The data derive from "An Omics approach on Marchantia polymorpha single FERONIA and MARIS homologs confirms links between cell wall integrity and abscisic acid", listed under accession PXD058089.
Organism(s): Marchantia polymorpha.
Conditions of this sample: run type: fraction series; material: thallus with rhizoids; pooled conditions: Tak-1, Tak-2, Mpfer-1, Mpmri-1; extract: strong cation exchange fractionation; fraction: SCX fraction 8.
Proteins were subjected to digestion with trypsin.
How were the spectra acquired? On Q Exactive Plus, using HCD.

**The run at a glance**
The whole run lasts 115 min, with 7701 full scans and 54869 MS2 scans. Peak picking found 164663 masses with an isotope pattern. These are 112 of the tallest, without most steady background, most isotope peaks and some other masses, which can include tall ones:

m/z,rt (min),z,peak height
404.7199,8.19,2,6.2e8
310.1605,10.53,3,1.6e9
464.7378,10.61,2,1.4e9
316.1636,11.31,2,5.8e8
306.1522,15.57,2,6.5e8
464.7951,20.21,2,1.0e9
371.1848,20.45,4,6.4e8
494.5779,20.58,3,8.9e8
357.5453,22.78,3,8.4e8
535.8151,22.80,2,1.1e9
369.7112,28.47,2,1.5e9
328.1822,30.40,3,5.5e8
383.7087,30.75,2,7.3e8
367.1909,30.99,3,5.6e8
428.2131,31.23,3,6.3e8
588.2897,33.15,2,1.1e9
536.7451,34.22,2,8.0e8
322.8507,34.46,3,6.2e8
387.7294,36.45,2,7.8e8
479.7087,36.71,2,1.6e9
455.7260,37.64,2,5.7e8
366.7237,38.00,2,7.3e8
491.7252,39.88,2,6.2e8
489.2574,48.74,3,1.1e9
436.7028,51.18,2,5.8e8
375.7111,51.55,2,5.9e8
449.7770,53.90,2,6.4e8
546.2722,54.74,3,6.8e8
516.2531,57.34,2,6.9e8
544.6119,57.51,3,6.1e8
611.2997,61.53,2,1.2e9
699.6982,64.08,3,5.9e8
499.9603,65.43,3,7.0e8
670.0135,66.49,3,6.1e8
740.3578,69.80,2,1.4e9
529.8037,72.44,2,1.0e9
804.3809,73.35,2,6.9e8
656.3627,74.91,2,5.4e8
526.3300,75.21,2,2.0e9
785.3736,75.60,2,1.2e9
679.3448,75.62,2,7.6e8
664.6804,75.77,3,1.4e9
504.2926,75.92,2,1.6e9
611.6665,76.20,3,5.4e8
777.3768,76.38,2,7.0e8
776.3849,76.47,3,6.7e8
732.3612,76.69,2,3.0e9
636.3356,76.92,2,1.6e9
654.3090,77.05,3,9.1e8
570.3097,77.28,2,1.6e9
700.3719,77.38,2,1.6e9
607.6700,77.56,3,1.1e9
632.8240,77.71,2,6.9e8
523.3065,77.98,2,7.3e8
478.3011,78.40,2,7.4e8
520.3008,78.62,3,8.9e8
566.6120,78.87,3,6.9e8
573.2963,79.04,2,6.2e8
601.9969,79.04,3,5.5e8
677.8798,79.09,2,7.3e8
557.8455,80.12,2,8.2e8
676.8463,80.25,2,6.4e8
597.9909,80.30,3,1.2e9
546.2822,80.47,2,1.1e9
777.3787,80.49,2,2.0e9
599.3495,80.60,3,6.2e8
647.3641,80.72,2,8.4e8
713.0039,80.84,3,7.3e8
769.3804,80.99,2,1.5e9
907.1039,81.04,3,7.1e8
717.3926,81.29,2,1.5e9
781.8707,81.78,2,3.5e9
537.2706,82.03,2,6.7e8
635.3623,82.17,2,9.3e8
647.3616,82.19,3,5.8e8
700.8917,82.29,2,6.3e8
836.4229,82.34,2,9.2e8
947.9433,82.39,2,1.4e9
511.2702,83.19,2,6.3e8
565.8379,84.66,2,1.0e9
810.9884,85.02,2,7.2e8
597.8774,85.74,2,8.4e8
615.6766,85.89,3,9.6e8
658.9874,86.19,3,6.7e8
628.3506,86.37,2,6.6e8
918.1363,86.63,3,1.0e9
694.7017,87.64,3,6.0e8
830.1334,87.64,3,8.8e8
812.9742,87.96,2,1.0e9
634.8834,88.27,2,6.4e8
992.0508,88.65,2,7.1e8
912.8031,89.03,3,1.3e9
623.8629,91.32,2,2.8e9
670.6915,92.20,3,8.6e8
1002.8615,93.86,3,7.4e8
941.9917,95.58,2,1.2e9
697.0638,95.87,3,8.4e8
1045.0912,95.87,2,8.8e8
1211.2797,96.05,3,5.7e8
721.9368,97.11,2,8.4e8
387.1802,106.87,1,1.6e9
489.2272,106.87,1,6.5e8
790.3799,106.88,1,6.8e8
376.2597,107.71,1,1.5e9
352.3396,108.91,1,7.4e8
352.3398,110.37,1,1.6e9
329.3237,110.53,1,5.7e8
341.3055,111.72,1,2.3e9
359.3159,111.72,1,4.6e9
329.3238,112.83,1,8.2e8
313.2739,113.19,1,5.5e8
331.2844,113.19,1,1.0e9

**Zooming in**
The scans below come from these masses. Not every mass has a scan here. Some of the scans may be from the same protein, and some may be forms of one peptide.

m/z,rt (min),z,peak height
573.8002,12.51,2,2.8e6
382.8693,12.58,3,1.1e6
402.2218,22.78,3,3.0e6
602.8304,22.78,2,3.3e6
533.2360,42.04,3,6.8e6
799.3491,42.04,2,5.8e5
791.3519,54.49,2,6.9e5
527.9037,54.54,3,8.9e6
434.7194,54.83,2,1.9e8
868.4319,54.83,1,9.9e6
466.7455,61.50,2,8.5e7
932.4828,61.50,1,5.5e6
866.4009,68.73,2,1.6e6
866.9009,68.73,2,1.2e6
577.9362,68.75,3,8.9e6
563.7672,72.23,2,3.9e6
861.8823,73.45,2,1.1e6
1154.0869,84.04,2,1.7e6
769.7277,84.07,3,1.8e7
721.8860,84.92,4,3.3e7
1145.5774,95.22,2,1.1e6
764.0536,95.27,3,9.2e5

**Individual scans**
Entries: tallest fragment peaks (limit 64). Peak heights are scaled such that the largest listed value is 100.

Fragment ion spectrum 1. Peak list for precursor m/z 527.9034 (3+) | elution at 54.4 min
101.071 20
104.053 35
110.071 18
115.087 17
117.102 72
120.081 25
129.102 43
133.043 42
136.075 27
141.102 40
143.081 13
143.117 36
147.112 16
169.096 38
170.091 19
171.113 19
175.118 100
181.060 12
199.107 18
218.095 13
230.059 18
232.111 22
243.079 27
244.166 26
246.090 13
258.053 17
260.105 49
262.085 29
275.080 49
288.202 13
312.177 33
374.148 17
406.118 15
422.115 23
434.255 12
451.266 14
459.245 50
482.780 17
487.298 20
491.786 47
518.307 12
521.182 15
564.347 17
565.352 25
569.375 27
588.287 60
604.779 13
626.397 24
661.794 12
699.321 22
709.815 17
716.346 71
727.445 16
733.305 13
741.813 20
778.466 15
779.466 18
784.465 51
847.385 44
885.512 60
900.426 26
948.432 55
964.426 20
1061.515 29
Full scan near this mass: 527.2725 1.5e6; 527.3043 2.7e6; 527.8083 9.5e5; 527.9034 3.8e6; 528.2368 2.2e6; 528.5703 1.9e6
Best match: VC(+57.02)NM(+15.99)LTMQEFHR
Confidence: very high, 99%
Matched peaks:
y1 +R	175.118
y2 +H	312.177
y3 +F	459.245
y4 +E	588.287
y5 +Q	716.346
y6 +M	847.385
y7 +T	948.432
y8 +L	1061.515
y9 2+ +M(+15.99)	604.779
y10 2+ +N	661.794
y11 2+ +C(+57.02)	741.813
b2 +VC(+57.02)	260.105
b3 +N	374.148
b4 +M(+15.99)	521.182
y5-NH3	699.321
y11-CH4SO 2+	709.815
y11-NH3 2+	733.305
a2	232.111
internal C(+57.02)NM(+15.99)	422.115
Q immonium	101.071
M immonium	104.053
H immonium	110.071
F immonium	120.081
C(cam) immonium	133.043

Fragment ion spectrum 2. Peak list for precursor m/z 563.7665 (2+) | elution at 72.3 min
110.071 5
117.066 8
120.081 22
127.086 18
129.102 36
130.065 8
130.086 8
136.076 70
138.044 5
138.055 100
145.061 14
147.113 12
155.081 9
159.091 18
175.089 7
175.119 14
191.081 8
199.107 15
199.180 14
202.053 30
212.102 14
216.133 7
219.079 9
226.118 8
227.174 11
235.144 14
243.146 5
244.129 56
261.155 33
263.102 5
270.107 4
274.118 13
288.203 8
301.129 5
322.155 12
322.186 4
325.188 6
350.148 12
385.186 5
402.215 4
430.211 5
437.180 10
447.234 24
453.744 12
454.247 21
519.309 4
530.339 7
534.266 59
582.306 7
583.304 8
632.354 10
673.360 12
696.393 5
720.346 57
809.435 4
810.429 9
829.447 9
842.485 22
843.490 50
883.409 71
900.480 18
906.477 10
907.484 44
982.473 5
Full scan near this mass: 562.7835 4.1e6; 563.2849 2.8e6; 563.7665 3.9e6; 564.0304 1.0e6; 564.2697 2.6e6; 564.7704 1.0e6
Best match: SGVYWSWNK
Confidence: high, 90%
Matched peaks:
y1 +K	147.113
y2 +N	261.155
y3 +W	447.234
y4 +S	534.266
y5 +W	720.346
y6 +Y	883.409
y7 +V	982.473
b2 +SG	145.061
b3 +V	244.129
y1-H2O	129.102
y1-NH3	130.086
y2-H2O	243.146
y3-NH3	430.211
b3-H2O	226.118
a2	117.066
a3	216.133
internal YWS	437.180
Y immonium	136.076
W immonium	159.091

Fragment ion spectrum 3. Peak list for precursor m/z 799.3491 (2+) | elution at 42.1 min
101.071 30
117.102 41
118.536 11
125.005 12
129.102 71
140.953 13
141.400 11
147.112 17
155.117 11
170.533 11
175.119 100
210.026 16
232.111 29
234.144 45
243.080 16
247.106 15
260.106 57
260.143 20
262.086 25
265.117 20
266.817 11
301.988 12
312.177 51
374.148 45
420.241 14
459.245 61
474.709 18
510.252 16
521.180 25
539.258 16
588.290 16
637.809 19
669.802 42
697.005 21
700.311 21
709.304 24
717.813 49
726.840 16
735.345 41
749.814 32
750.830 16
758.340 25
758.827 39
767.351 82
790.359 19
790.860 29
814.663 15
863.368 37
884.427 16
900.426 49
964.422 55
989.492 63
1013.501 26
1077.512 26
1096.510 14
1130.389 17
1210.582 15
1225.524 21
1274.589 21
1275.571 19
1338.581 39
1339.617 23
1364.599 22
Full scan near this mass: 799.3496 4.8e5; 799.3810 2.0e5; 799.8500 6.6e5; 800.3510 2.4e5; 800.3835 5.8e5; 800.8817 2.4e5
Relative to scan 1, the neutral mass is about 16.00 Da heavier. Shared peaks include that scan's b2, b3, b4, y1, y2, y3 and y4. Moved by the same mass, divided by the ion's charge: that scan's y7 to 964.422, y8 to 1077.512, y10 2+ to 669.802, y11 2+ to 749.814.
Best match: VC(+57.02)NM(+15.99)LTM(+15.99)QEFHR
Confidence: very high, 99%
Matched peaks:
y1 +R	175.119
y2 +H	312.177
y3 +F	459.245
y4 +E	588.290
y7 +TM(+15.99)Q	964.422
y8 +L	1077.512
y8 2+	539.258
y10 +NM(+15.99)	1338.581
y10 2+	669.802
y11 2+ +C(+57.02)	749.814
b2 +VC(+57.02)	260.106
b3 +N	374.148
b4 +M(+15.99)	521.180
y7-CH4SO	900.426
y10-CH4SO	1274.589
y11-CH4SO 2+	717.813
a2	232.111
precursor-CH4SO 2+	767.351
Q immonium	101.071

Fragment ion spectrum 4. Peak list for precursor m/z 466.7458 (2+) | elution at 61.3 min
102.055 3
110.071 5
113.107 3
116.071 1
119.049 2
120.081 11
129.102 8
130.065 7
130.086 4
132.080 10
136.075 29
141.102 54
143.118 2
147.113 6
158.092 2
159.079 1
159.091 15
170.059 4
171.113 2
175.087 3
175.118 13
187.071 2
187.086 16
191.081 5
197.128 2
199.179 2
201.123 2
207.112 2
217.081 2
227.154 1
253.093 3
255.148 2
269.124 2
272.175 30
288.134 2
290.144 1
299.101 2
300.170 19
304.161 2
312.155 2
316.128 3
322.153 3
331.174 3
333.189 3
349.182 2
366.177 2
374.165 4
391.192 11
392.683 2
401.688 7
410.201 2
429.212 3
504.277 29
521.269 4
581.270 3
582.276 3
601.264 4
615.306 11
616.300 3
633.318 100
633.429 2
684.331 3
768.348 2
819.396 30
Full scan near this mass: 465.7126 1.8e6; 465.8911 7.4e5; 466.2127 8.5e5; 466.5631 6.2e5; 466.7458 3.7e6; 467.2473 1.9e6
Best match: LWELSER
Confidence: very high, 99%
Matched peaks:
y1 +R	175.118
y2 +E	304.161
y3 +S	391.192
y4 +L	504.277
y5 +E	633.318
y6 +W	819.396
y6 2+	410.201
b2 +LW	300.170
b3 +E	429.212
y1-NH3	158.092
y3-NH3	374.165
y5-H2O	615.306
y6-NH3 2+	401.688
a2	272.175
internal LS	201.123
internal SE	217.081
internal WE-CO	288.134
internal WE	316.128
E immonium	102.055
W immonium	159.091

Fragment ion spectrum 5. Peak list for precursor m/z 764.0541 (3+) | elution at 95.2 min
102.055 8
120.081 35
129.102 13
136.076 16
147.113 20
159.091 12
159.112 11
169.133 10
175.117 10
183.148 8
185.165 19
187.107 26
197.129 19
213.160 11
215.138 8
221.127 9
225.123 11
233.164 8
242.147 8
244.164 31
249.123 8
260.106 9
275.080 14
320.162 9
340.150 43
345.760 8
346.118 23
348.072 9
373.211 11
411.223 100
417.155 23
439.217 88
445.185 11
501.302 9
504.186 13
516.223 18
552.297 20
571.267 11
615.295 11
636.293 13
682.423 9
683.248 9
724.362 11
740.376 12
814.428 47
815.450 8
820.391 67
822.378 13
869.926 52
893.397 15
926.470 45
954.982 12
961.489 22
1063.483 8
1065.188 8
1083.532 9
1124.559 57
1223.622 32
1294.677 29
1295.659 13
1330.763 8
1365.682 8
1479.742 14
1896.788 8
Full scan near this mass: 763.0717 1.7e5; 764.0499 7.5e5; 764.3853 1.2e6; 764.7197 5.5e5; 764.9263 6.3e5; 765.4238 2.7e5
Best match: (-17.03)-QLDVLVC(+57.02)NAAVYFPTDKEPK
Confidence: very high, 99%
Matched peaks:
y1 +K	147.113
y2 +P	244.164
y3 +E	373.211
y3 2+	187.107
y4 +K	501.302
y7 +PTD	814.428
y8 +F	961.489
y9 +Y	1124.559
y10 +V	1223.622
y11 +A	1294.677
y13 +NA	1479.742
y13 2+	740.376
y14 2+ +C(+57.02)	820.391
y15 2+ +V	869.926
y16 2+ +L	926.470
b2 +(-17.03)-QL	225.123
b3 +D	340.150
b4 +V	439.217
b5 +L	552.297
y1-H2O	129.102
y4-H2O 2+	242.147
a2	197.129
a4	411.223
internal VL-CO	185.165
internal VL	213.160
internal VC(+57.02)	260.106
internal C(+57.02)N	275.080
internal C(+57.02)NA	346.118
internal C(+57.02)NAA	417.155
internal VC(+57.02)NA	445.185
internal PTDKE	571.267
E immonium	102.055
F immonium	120.081
Y immonium	136.076

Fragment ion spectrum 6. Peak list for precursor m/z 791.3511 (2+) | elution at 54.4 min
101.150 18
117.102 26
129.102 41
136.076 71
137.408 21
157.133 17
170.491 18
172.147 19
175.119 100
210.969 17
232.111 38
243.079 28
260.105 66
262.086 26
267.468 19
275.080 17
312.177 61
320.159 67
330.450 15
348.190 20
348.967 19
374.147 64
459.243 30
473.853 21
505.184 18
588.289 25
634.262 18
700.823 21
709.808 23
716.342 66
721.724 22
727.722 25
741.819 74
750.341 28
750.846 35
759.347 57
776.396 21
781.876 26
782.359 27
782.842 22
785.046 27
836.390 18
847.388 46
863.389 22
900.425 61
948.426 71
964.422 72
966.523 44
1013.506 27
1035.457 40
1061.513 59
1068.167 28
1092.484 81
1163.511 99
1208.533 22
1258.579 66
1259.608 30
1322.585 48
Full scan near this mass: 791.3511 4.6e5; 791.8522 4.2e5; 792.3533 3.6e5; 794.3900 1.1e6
The same neutral mass as scan 1, in a different charge state and at about the same time. Shared peaks include scan 1's y2, y3, y4, y5, y6, y7, y8 and y11 2+.
Best match: VC(+57.02)NM(+15.99)LTMQEFHR
Confidence: high, 95%
Matched peaks:
y1 +R	175.119
y2 +H	312.177
y3 +F	459.243
y4 +E	588.289
y5 +Q	716.342
y6 +M	847.388
y7 +T	948.426
y8 +L	1061.513
y9 +M(+15.99)	1208.533
y10 +N	1322.585
y11 2+ +C(+57.02)	741.819
b2 +VC(+57.02)	260.105
b3 +N	374.147
b5 +M(+15.99)L	634.262
a2	232.111
precursor-CH4SO 2+	759.347
precursor-H2O 2+	782.359
precursor-NH3 2+	782.842

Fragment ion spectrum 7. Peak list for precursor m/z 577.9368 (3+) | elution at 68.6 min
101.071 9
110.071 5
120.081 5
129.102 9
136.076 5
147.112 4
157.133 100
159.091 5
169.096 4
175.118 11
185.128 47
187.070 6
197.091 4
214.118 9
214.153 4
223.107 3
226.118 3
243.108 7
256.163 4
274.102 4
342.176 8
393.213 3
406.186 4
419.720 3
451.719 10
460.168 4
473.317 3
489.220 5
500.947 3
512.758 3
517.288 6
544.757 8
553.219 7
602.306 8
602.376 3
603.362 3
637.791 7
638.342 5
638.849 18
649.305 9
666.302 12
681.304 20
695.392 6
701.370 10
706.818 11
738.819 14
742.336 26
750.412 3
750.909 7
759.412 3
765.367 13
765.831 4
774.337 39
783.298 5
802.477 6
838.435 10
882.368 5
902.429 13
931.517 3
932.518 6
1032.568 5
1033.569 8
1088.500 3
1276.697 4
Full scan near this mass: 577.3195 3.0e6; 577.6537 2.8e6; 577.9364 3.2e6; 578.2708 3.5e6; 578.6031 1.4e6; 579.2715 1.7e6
Best match: ALADSGEWHVIM(+15.99)AC(+57.02)R
Confidence: very high, 99%
Matched peaks:
y1 +R	175.118
y3 +AC(+57.02)	406.186
y4 +M(+15.99)	553.219
y5 +I	666.302
y6 +V	765.367
y7 +H	902.429
y7 2+	451.719
y8 +W	1088.500
y8 2+	544.757
y10 2+ +GE	637.791
y11 2+ +S	681.304
y12 2+ +D	738.819
y13 2+ +A	774.337
b2 +AL	185.128
b3 +A	256.163
y4-CH4SO	489.220
y5-CH4SO	602.306
y6-CH4SO	701.370
y7-CH4SO	838.435
y7-CH4SO 2+	419.720
y8-CH4SO 2+	512.758
y11-CH4SO 2+	649.305
y12-CH4SO 2+	706.818
y13-CH4SO 2+	742.336
y13-NH3 2+	765.831
a2	157.133
internal AD	187.070
internal ADS	274.102
H immonium	110.071
W immonium	159.091

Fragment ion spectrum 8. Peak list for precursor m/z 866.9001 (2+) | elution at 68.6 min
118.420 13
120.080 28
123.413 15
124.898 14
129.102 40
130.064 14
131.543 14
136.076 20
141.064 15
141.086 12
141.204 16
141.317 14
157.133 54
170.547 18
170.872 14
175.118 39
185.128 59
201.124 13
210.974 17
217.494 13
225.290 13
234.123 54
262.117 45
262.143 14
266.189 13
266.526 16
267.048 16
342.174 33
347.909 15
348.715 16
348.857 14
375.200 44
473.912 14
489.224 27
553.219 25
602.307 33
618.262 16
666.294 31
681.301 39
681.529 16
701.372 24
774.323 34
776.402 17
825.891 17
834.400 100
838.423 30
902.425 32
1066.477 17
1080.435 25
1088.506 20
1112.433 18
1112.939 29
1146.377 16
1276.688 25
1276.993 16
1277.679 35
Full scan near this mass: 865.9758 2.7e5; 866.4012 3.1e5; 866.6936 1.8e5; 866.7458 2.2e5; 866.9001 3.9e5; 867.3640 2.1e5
Best match: ALADSGEWHVIM(+15.99)AC(+57.02)R via the M+1 peak
Confidence: very high, 99%
Matched peaks:
y1 +R	175.118
y4 +M(+15.99)AC(+57.02)	553.219
y5 +I	666.294
y7 +HV	902.425
y8 +W	1088.506
y11 2+ +SGE	681.301
y13 2+ +AD	774.323
b2 +AL	185.128
b10	1066.477
y4-CH4SO	489.224
y5-CH4SO	602.307
y6-CH4SO	701.372
y7-CH4SO	838.423
a2	157.133
precursor-CH4SO 2+	834.400

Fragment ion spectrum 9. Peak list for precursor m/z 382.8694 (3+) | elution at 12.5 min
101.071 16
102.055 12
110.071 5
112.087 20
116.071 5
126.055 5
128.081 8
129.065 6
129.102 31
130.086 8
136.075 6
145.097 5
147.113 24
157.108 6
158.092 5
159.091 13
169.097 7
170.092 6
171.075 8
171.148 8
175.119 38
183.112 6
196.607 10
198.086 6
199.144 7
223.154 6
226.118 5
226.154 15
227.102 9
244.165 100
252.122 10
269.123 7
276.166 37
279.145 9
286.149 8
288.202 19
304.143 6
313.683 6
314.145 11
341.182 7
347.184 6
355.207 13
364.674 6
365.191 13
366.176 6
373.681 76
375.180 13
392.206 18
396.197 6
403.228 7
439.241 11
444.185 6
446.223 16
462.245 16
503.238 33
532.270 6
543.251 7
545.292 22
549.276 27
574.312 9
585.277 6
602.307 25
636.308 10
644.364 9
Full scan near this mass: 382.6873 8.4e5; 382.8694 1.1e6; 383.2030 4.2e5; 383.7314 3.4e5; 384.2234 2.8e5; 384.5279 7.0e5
Best match: RM(+15.99)AQVVSDPK
Confidence: very high, 99%
Matched peaks:
y1 +K	147.113
y2 +P	244.165
y4 +SD	446.223
y5 +V	545.292
y6 +V	644.364
b2 +RM(+15.99)	304.143
b3 +A	375.180
b4 +Q	503.238
b4 2+	252.122
b5 +V	602.307
y1-H2O	129.102
y1-NH3	130.086
y2-H2O	226.154
y3-H2O	341.182
b4-CH4SO	439.241
b5-NH3	585.277
a3	347.184
a5	574.312
Q immonium	101.071
R-NH3 immonium	112.087

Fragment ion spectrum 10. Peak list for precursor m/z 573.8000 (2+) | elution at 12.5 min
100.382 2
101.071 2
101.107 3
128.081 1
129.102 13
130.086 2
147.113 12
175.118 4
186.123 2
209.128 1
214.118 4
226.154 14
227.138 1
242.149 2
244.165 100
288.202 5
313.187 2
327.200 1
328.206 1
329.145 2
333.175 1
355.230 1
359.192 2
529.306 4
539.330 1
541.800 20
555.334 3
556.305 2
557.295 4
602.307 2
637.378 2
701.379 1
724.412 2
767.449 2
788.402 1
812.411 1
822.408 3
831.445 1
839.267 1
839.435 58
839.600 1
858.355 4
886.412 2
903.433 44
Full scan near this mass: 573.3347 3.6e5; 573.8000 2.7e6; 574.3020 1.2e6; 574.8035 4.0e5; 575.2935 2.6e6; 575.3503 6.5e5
The same neutral mass as scan 9, at another charge and at about the same time. Recurring here: scan 9's b5, y1 and y2.
Best match: RM(+15.99)AQVVSDPK
Confidence: very high, 99%
Matched peaks:
y1 +K	147.113
y2 +P	244.165
y3 +D	359.192
b5	602.307
b6 +V	701.379
b7 +S	788.402
b8 +D	903.433
y1-H2O	129.102
y1-NH3	130.086
y2-H2O	226.154
y2-NH3	227.138
b6-CH4SO	637.378
b7-CH4SO	724.412
b8-CH4SO	839.435
b8-NH3	886.412
precursor-CH4SO 2+	541.800
internal QVV	327.200
Q immonium	101.071
K immonium	101.107

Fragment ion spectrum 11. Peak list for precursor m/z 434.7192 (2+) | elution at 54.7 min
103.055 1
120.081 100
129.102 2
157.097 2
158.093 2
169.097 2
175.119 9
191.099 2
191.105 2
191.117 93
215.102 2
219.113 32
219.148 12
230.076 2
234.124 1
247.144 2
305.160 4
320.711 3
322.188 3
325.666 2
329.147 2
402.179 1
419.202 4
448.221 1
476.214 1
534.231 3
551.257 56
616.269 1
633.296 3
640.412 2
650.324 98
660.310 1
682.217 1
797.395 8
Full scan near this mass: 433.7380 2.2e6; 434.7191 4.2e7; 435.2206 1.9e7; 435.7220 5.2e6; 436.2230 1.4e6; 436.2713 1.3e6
Best match: AFVDNFR
Confidence: very high, 99%
Matched peaks:
y1 +R	175.119
y2 +F	322.188
y4 +DN	551.257
y5 +V	650.324
y5 2+	325.666
y6 +F	797.395
b2 +AF	219.113
y1-NH3	158.093
y2-NH3	305.160
y3-NH3	419.202
y4-NH3	534.231
y5-NH3	633.296
a2	191.117
internal VD	215.102
internal FV-CO	219.148
internal DN	230.076
internal FV	247.144
internal VDN	329.147
internal FVDN	476.214
F immonium	120.081

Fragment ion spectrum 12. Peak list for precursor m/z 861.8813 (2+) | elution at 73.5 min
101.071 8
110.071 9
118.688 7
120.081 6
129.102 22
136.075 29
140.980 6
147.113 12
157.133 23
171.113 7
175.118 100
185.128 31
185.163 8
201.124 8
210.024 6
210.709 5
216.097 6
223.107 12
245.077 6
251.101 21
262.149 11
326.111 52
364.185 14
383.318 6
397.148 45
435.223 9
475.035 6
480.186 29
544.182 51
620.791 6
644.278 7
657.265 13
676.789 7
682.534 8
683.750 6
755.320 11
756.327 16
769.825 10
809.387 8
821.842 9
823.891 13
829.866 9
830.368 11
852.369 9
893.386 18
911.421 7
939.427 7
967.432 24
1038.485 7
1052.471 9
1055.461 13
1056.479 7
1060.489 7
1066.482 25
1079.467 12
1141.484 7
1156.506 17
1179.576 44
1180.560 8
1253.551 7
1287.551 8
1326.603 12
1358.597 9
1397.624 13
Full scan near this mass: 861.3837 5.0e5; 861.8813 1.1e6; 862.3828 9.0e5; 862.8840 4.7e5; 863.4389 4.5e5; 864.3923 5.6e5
Compared with scan 7, this peptide measures about 9.04 Da lighter. Shared peaks include scan 7's b2 and y1. Moved by the same mass: scan 7's y3 to 397.148, y4 to 544.182, y5 to 657.265, y6 to 756.327, y7 to 893.386.
Best match: ALADSGEWHVIM(+15.99)AC(+47.98)R
Confidence: high, 90%
Matched peaks:
y1 +R	175.118
y2 +C(+47.98)	326.111
y3 +A	397.148
y4 +M(+15.99)	544.182
y5 +I	657.265
y6 +V	756.327
y7 +H	893.386
y8 +W	1079.467
y11 2+ +SGE	676.789
y13 2+ +AD	769.825
b2 +AL	185.128
b7	644.278
b8 +W	830.368
b9 +H	967.432
b10 +V	1066.482
b11 +I	1179.576
b12 +M(+15.99)	1326.603
b13 +A	1397.624
y4-CH4SO	480.186
a2	157.133
a9	939.427
H immonium	110.071

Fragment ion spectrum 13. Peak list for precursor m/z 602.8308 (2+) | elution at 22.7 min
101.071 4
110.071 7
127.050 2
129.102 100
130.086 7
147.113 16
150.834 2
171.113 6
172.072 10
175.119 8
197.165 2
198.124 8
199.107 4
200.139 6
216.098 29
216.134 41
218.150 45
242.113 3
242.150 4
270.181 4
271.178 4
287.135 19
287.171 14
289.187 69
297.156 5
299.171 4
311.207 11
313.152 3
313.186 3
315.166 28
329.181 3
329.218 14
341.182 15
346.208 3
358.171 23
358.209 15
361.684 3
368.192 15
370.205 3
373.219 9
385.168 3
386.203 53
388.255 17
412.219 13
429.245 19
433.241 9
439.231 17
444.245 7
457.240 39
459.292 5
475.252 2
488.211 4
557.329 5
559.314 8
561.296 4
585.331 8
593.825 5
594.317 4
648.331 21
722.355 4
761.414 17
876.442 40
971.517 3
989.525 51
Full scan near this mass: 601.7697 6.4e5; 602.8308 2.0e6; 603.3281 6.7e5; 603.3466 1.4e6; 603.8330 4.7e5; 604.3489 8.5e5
Best match: SKLDLSQSQAK
Confidence: very high, 99%
Matched peaks:
y1 +K	147.113
y2 +A	218.150
y3 +Q	346.208
y4 +S	433.241
y5 +Q	561.296
y6 +S	648.331
y7 +L	761.414
y8 +D	876.442
y9 +L	989.525
y10 2+ +K	559.314
b2 +SK	216.134
b3 +L	329.218
b4 +D	444.245
b5 +L	557.329
y1-H2O	129.102
y1-NH3	130.086
y2-H2O	200.139
y3-NH3	329.181
y9-H2O	971.517
b2-H2O	198.124
b2-NH3	199.107
b3-H2O	311.207
precursor-H2O 2+	593.825
precursor-NH3 2+	594.317
internal SQA	287.135
Q immonium	101.071

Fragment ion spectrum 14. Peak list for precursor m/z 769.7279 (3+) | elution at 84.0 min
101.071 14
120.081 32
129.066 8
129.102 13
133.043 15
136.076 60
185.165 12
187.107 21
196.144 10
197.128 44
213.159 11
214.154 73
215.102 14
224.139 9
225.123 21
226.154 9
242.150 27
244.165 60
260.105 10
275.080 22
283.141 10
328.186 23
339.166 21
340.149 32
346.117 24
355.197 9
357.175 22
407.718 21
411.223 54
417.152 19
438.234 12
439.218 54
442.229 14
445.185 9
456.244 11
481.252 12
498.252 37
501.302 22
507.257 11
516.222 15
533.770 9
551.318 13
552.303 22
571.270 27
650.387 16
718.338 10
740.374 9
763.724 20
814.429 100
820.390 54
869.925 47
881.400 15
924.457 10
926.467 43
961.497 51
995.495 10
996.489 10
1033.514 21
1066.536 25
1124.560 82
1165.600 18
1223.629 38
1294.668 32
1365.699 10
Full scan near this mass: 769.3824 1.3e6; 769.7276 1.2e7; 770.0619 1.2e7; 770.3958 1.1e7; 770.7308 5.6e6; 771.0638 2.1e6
Relative to scan 5, this peptide measures about 17.02 Da heavier. The peaks in common include scan 5's y8, y9, y10, y11, y13 2+, y14 2+, y15 2+ and y16 2+. Moved by the same mass: scan 5's b2 to 242.150, b3 to 357.175, b4 to 456.244.
Best match: QLDVLVC(+57.02)NAAVYFPTDKEPK
Confidence: very high, 99%
Matched peaks:
y2 +PK	244.165
y3 2+ +E	187.107
y4 +K	501.302
y7 +PTD	814.429
y7 2+	407.718
y8 +F	961.497
y8 2+	481.252
y9 +Y	1124.560
y10 +V	1223.629
y11 +A	1294.668
y12 +A	1365.699
y13 2+ +N	740.374
y14 2+ +C(+57.02)	820.390
y15 2+ +V	869.925
y16 2+ +L	926.467
y18 2+ +DV	1033.514
b2 +QL	242.150
b3 +D	357.175
b4 +V	456.244
y1-H2O	129.102
y2-H2O	226.154
y3-H2O	355.197
b2-H2O	224.139
b2-NH3	225.123
b3-H2O	339.166
b3-NH3	340.149
b4-H2O	438.234
b4-NH3	439.218
b5-H2O	551.318
b5-NH3	552.303
b6-H2O	650.387
b8-H2O	924.457
b9-H2O	995.495
b9-NH3	996.489
b10-H2O	1066.536
b11-H2O	1165.600
a1	101.071
a2	214.154
precursor-H2O 3+	763.724
internal VL-CO	185.165
internal VL	213.159
internal DV	215.102
internal VC(+57.02)	260.105
internal C(+57.02)N	275.080
internal LDV	328.186
internal C(+57.02)NA	346.117
internal C(+57.02)NAA	417.152
internal PTDK	442.229
internal VC(+57.02)NA	445.185
internal VYFP	507.257
internal PTDKE	571.270
F immonium	120.081
C(cam) immonium	133.043
Y immonium	136.076

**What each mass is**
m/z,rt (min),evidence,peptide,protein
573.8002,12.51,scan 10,RM(+15.99)AQVVSDPK,NADPH-protochlorophyllide oxidoreductase (A0A176W842)
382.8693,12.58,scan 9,RM(+15.99)AQVVSDPK,NADPH-protochlorophyllide oxidoreductase (A0A176W842)
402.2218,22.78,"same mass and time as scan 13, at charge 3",SKLDLSQSQAK,Uncharacterized protein (A0A176WNF6)
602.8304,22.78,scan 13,SKLDLSQSQAK,Uncharacterized protein (A0A176WNF6)
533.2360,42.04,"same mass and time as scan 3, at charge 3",VC(+57.02)NM(+15.99)LTM(+15.99)QEFHR,NADPH-protochlorophyllide oxidoreductase (A0A176W842)
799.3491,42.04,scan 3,VC(+57.02)NM(+15.99)LTM(+15.99)QEFHR,NADPH-protochlorophyllide oxidoreductase (A0A176W842)
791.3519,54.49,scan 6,VC(+57.02)NM(+15.99)LTMQEFHR,NADPH-protochlorophyllide oxidoreductase (A0A176W842)
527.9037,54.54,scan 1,VC(+57.02)NM(+15.99)LTMQEFHR,NADPH-protochlorophyllide oxidoreductase (A0A176W842)
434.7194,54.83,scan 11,AFVDNFR,NADPH-protochlorophyllide oxidoreductase (A0A176W842)
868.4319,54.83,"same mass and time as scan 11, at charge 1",AFVDNFR,NADPH-protochlorophyllide oxidoreductase (A0A176W842)
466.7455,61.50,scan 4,LWELSER,NADPH-protochlorophyllide oxidoreductase (A0A176W842)
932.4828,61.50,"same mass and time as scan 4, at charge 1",LWELSER,NADPH-protochlorophyllide oxidoreductase (A0A176W842)
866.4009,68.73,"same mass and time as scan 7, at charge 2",ALADSGEWHVIM(+15.99)AC(+57.02)R,NADPH-protochlorophyllide oxidoreductase (A0A176W842)
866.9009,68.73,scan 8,ALADSGEWHVIM(+15.99)AC(+57.02)R via the M+1 peak,NADPH-protochlorophyllide oxidoreductase (A0A176W842)
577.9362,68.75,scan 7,ALADSGEWHVIM(+15.99)AC(+57.02)R,NADPH-protochlorophyllide oxidoreductase (A0A176W842)
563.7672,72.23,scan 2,SGVYWSWNK,NADPH-protochlorophyllide oxidoreductase (A0A176W842)
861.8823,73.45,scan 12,ALADSGEWHVIM(+15.99)AC(+47.98)R,NADPH-protochlorophyllide oxidoreductase (A0A176W842)
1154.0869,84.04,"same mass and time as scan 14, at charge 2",QLDVLVC(+57.02)NAAVYFPTDKEPK,NADPH-protochlorophyllide oxidoreductase (A0A176W842)
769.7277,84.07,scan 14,QLDVLVC(+57.02)NAAVYFPTDKEPK,NADPH-protochlorophyllide oxidoreductase (A0A176W842)
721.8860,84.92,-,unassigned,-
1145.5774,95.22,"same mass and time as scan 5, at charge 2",(-17.03)-QLDVLVC(+57.02)NAAVYFPTDKEPK,NADPH-protochlorophyllide oxidoreductase (A0A176W842)
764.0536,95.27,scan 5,(-17.03)-QLDVLVC(+57.02)NAAVYFPTDKEPK,NADPH-protochlorophyllide oxidoreductase (A0A176W842)

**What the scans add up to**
- Scans 1, 2, 3, 4, 5, 6, 7, 8, 9, 10, 11, 12 and 14: 7 peptides of NADPH-protochlorophyllide oxidoreductase (AXG93_3825s1070, A0A176W842). These scans cover residues 108-122, 156-162, 167-186, 282-293, 348-357, 361-369 and 391-397 of its 402 residues.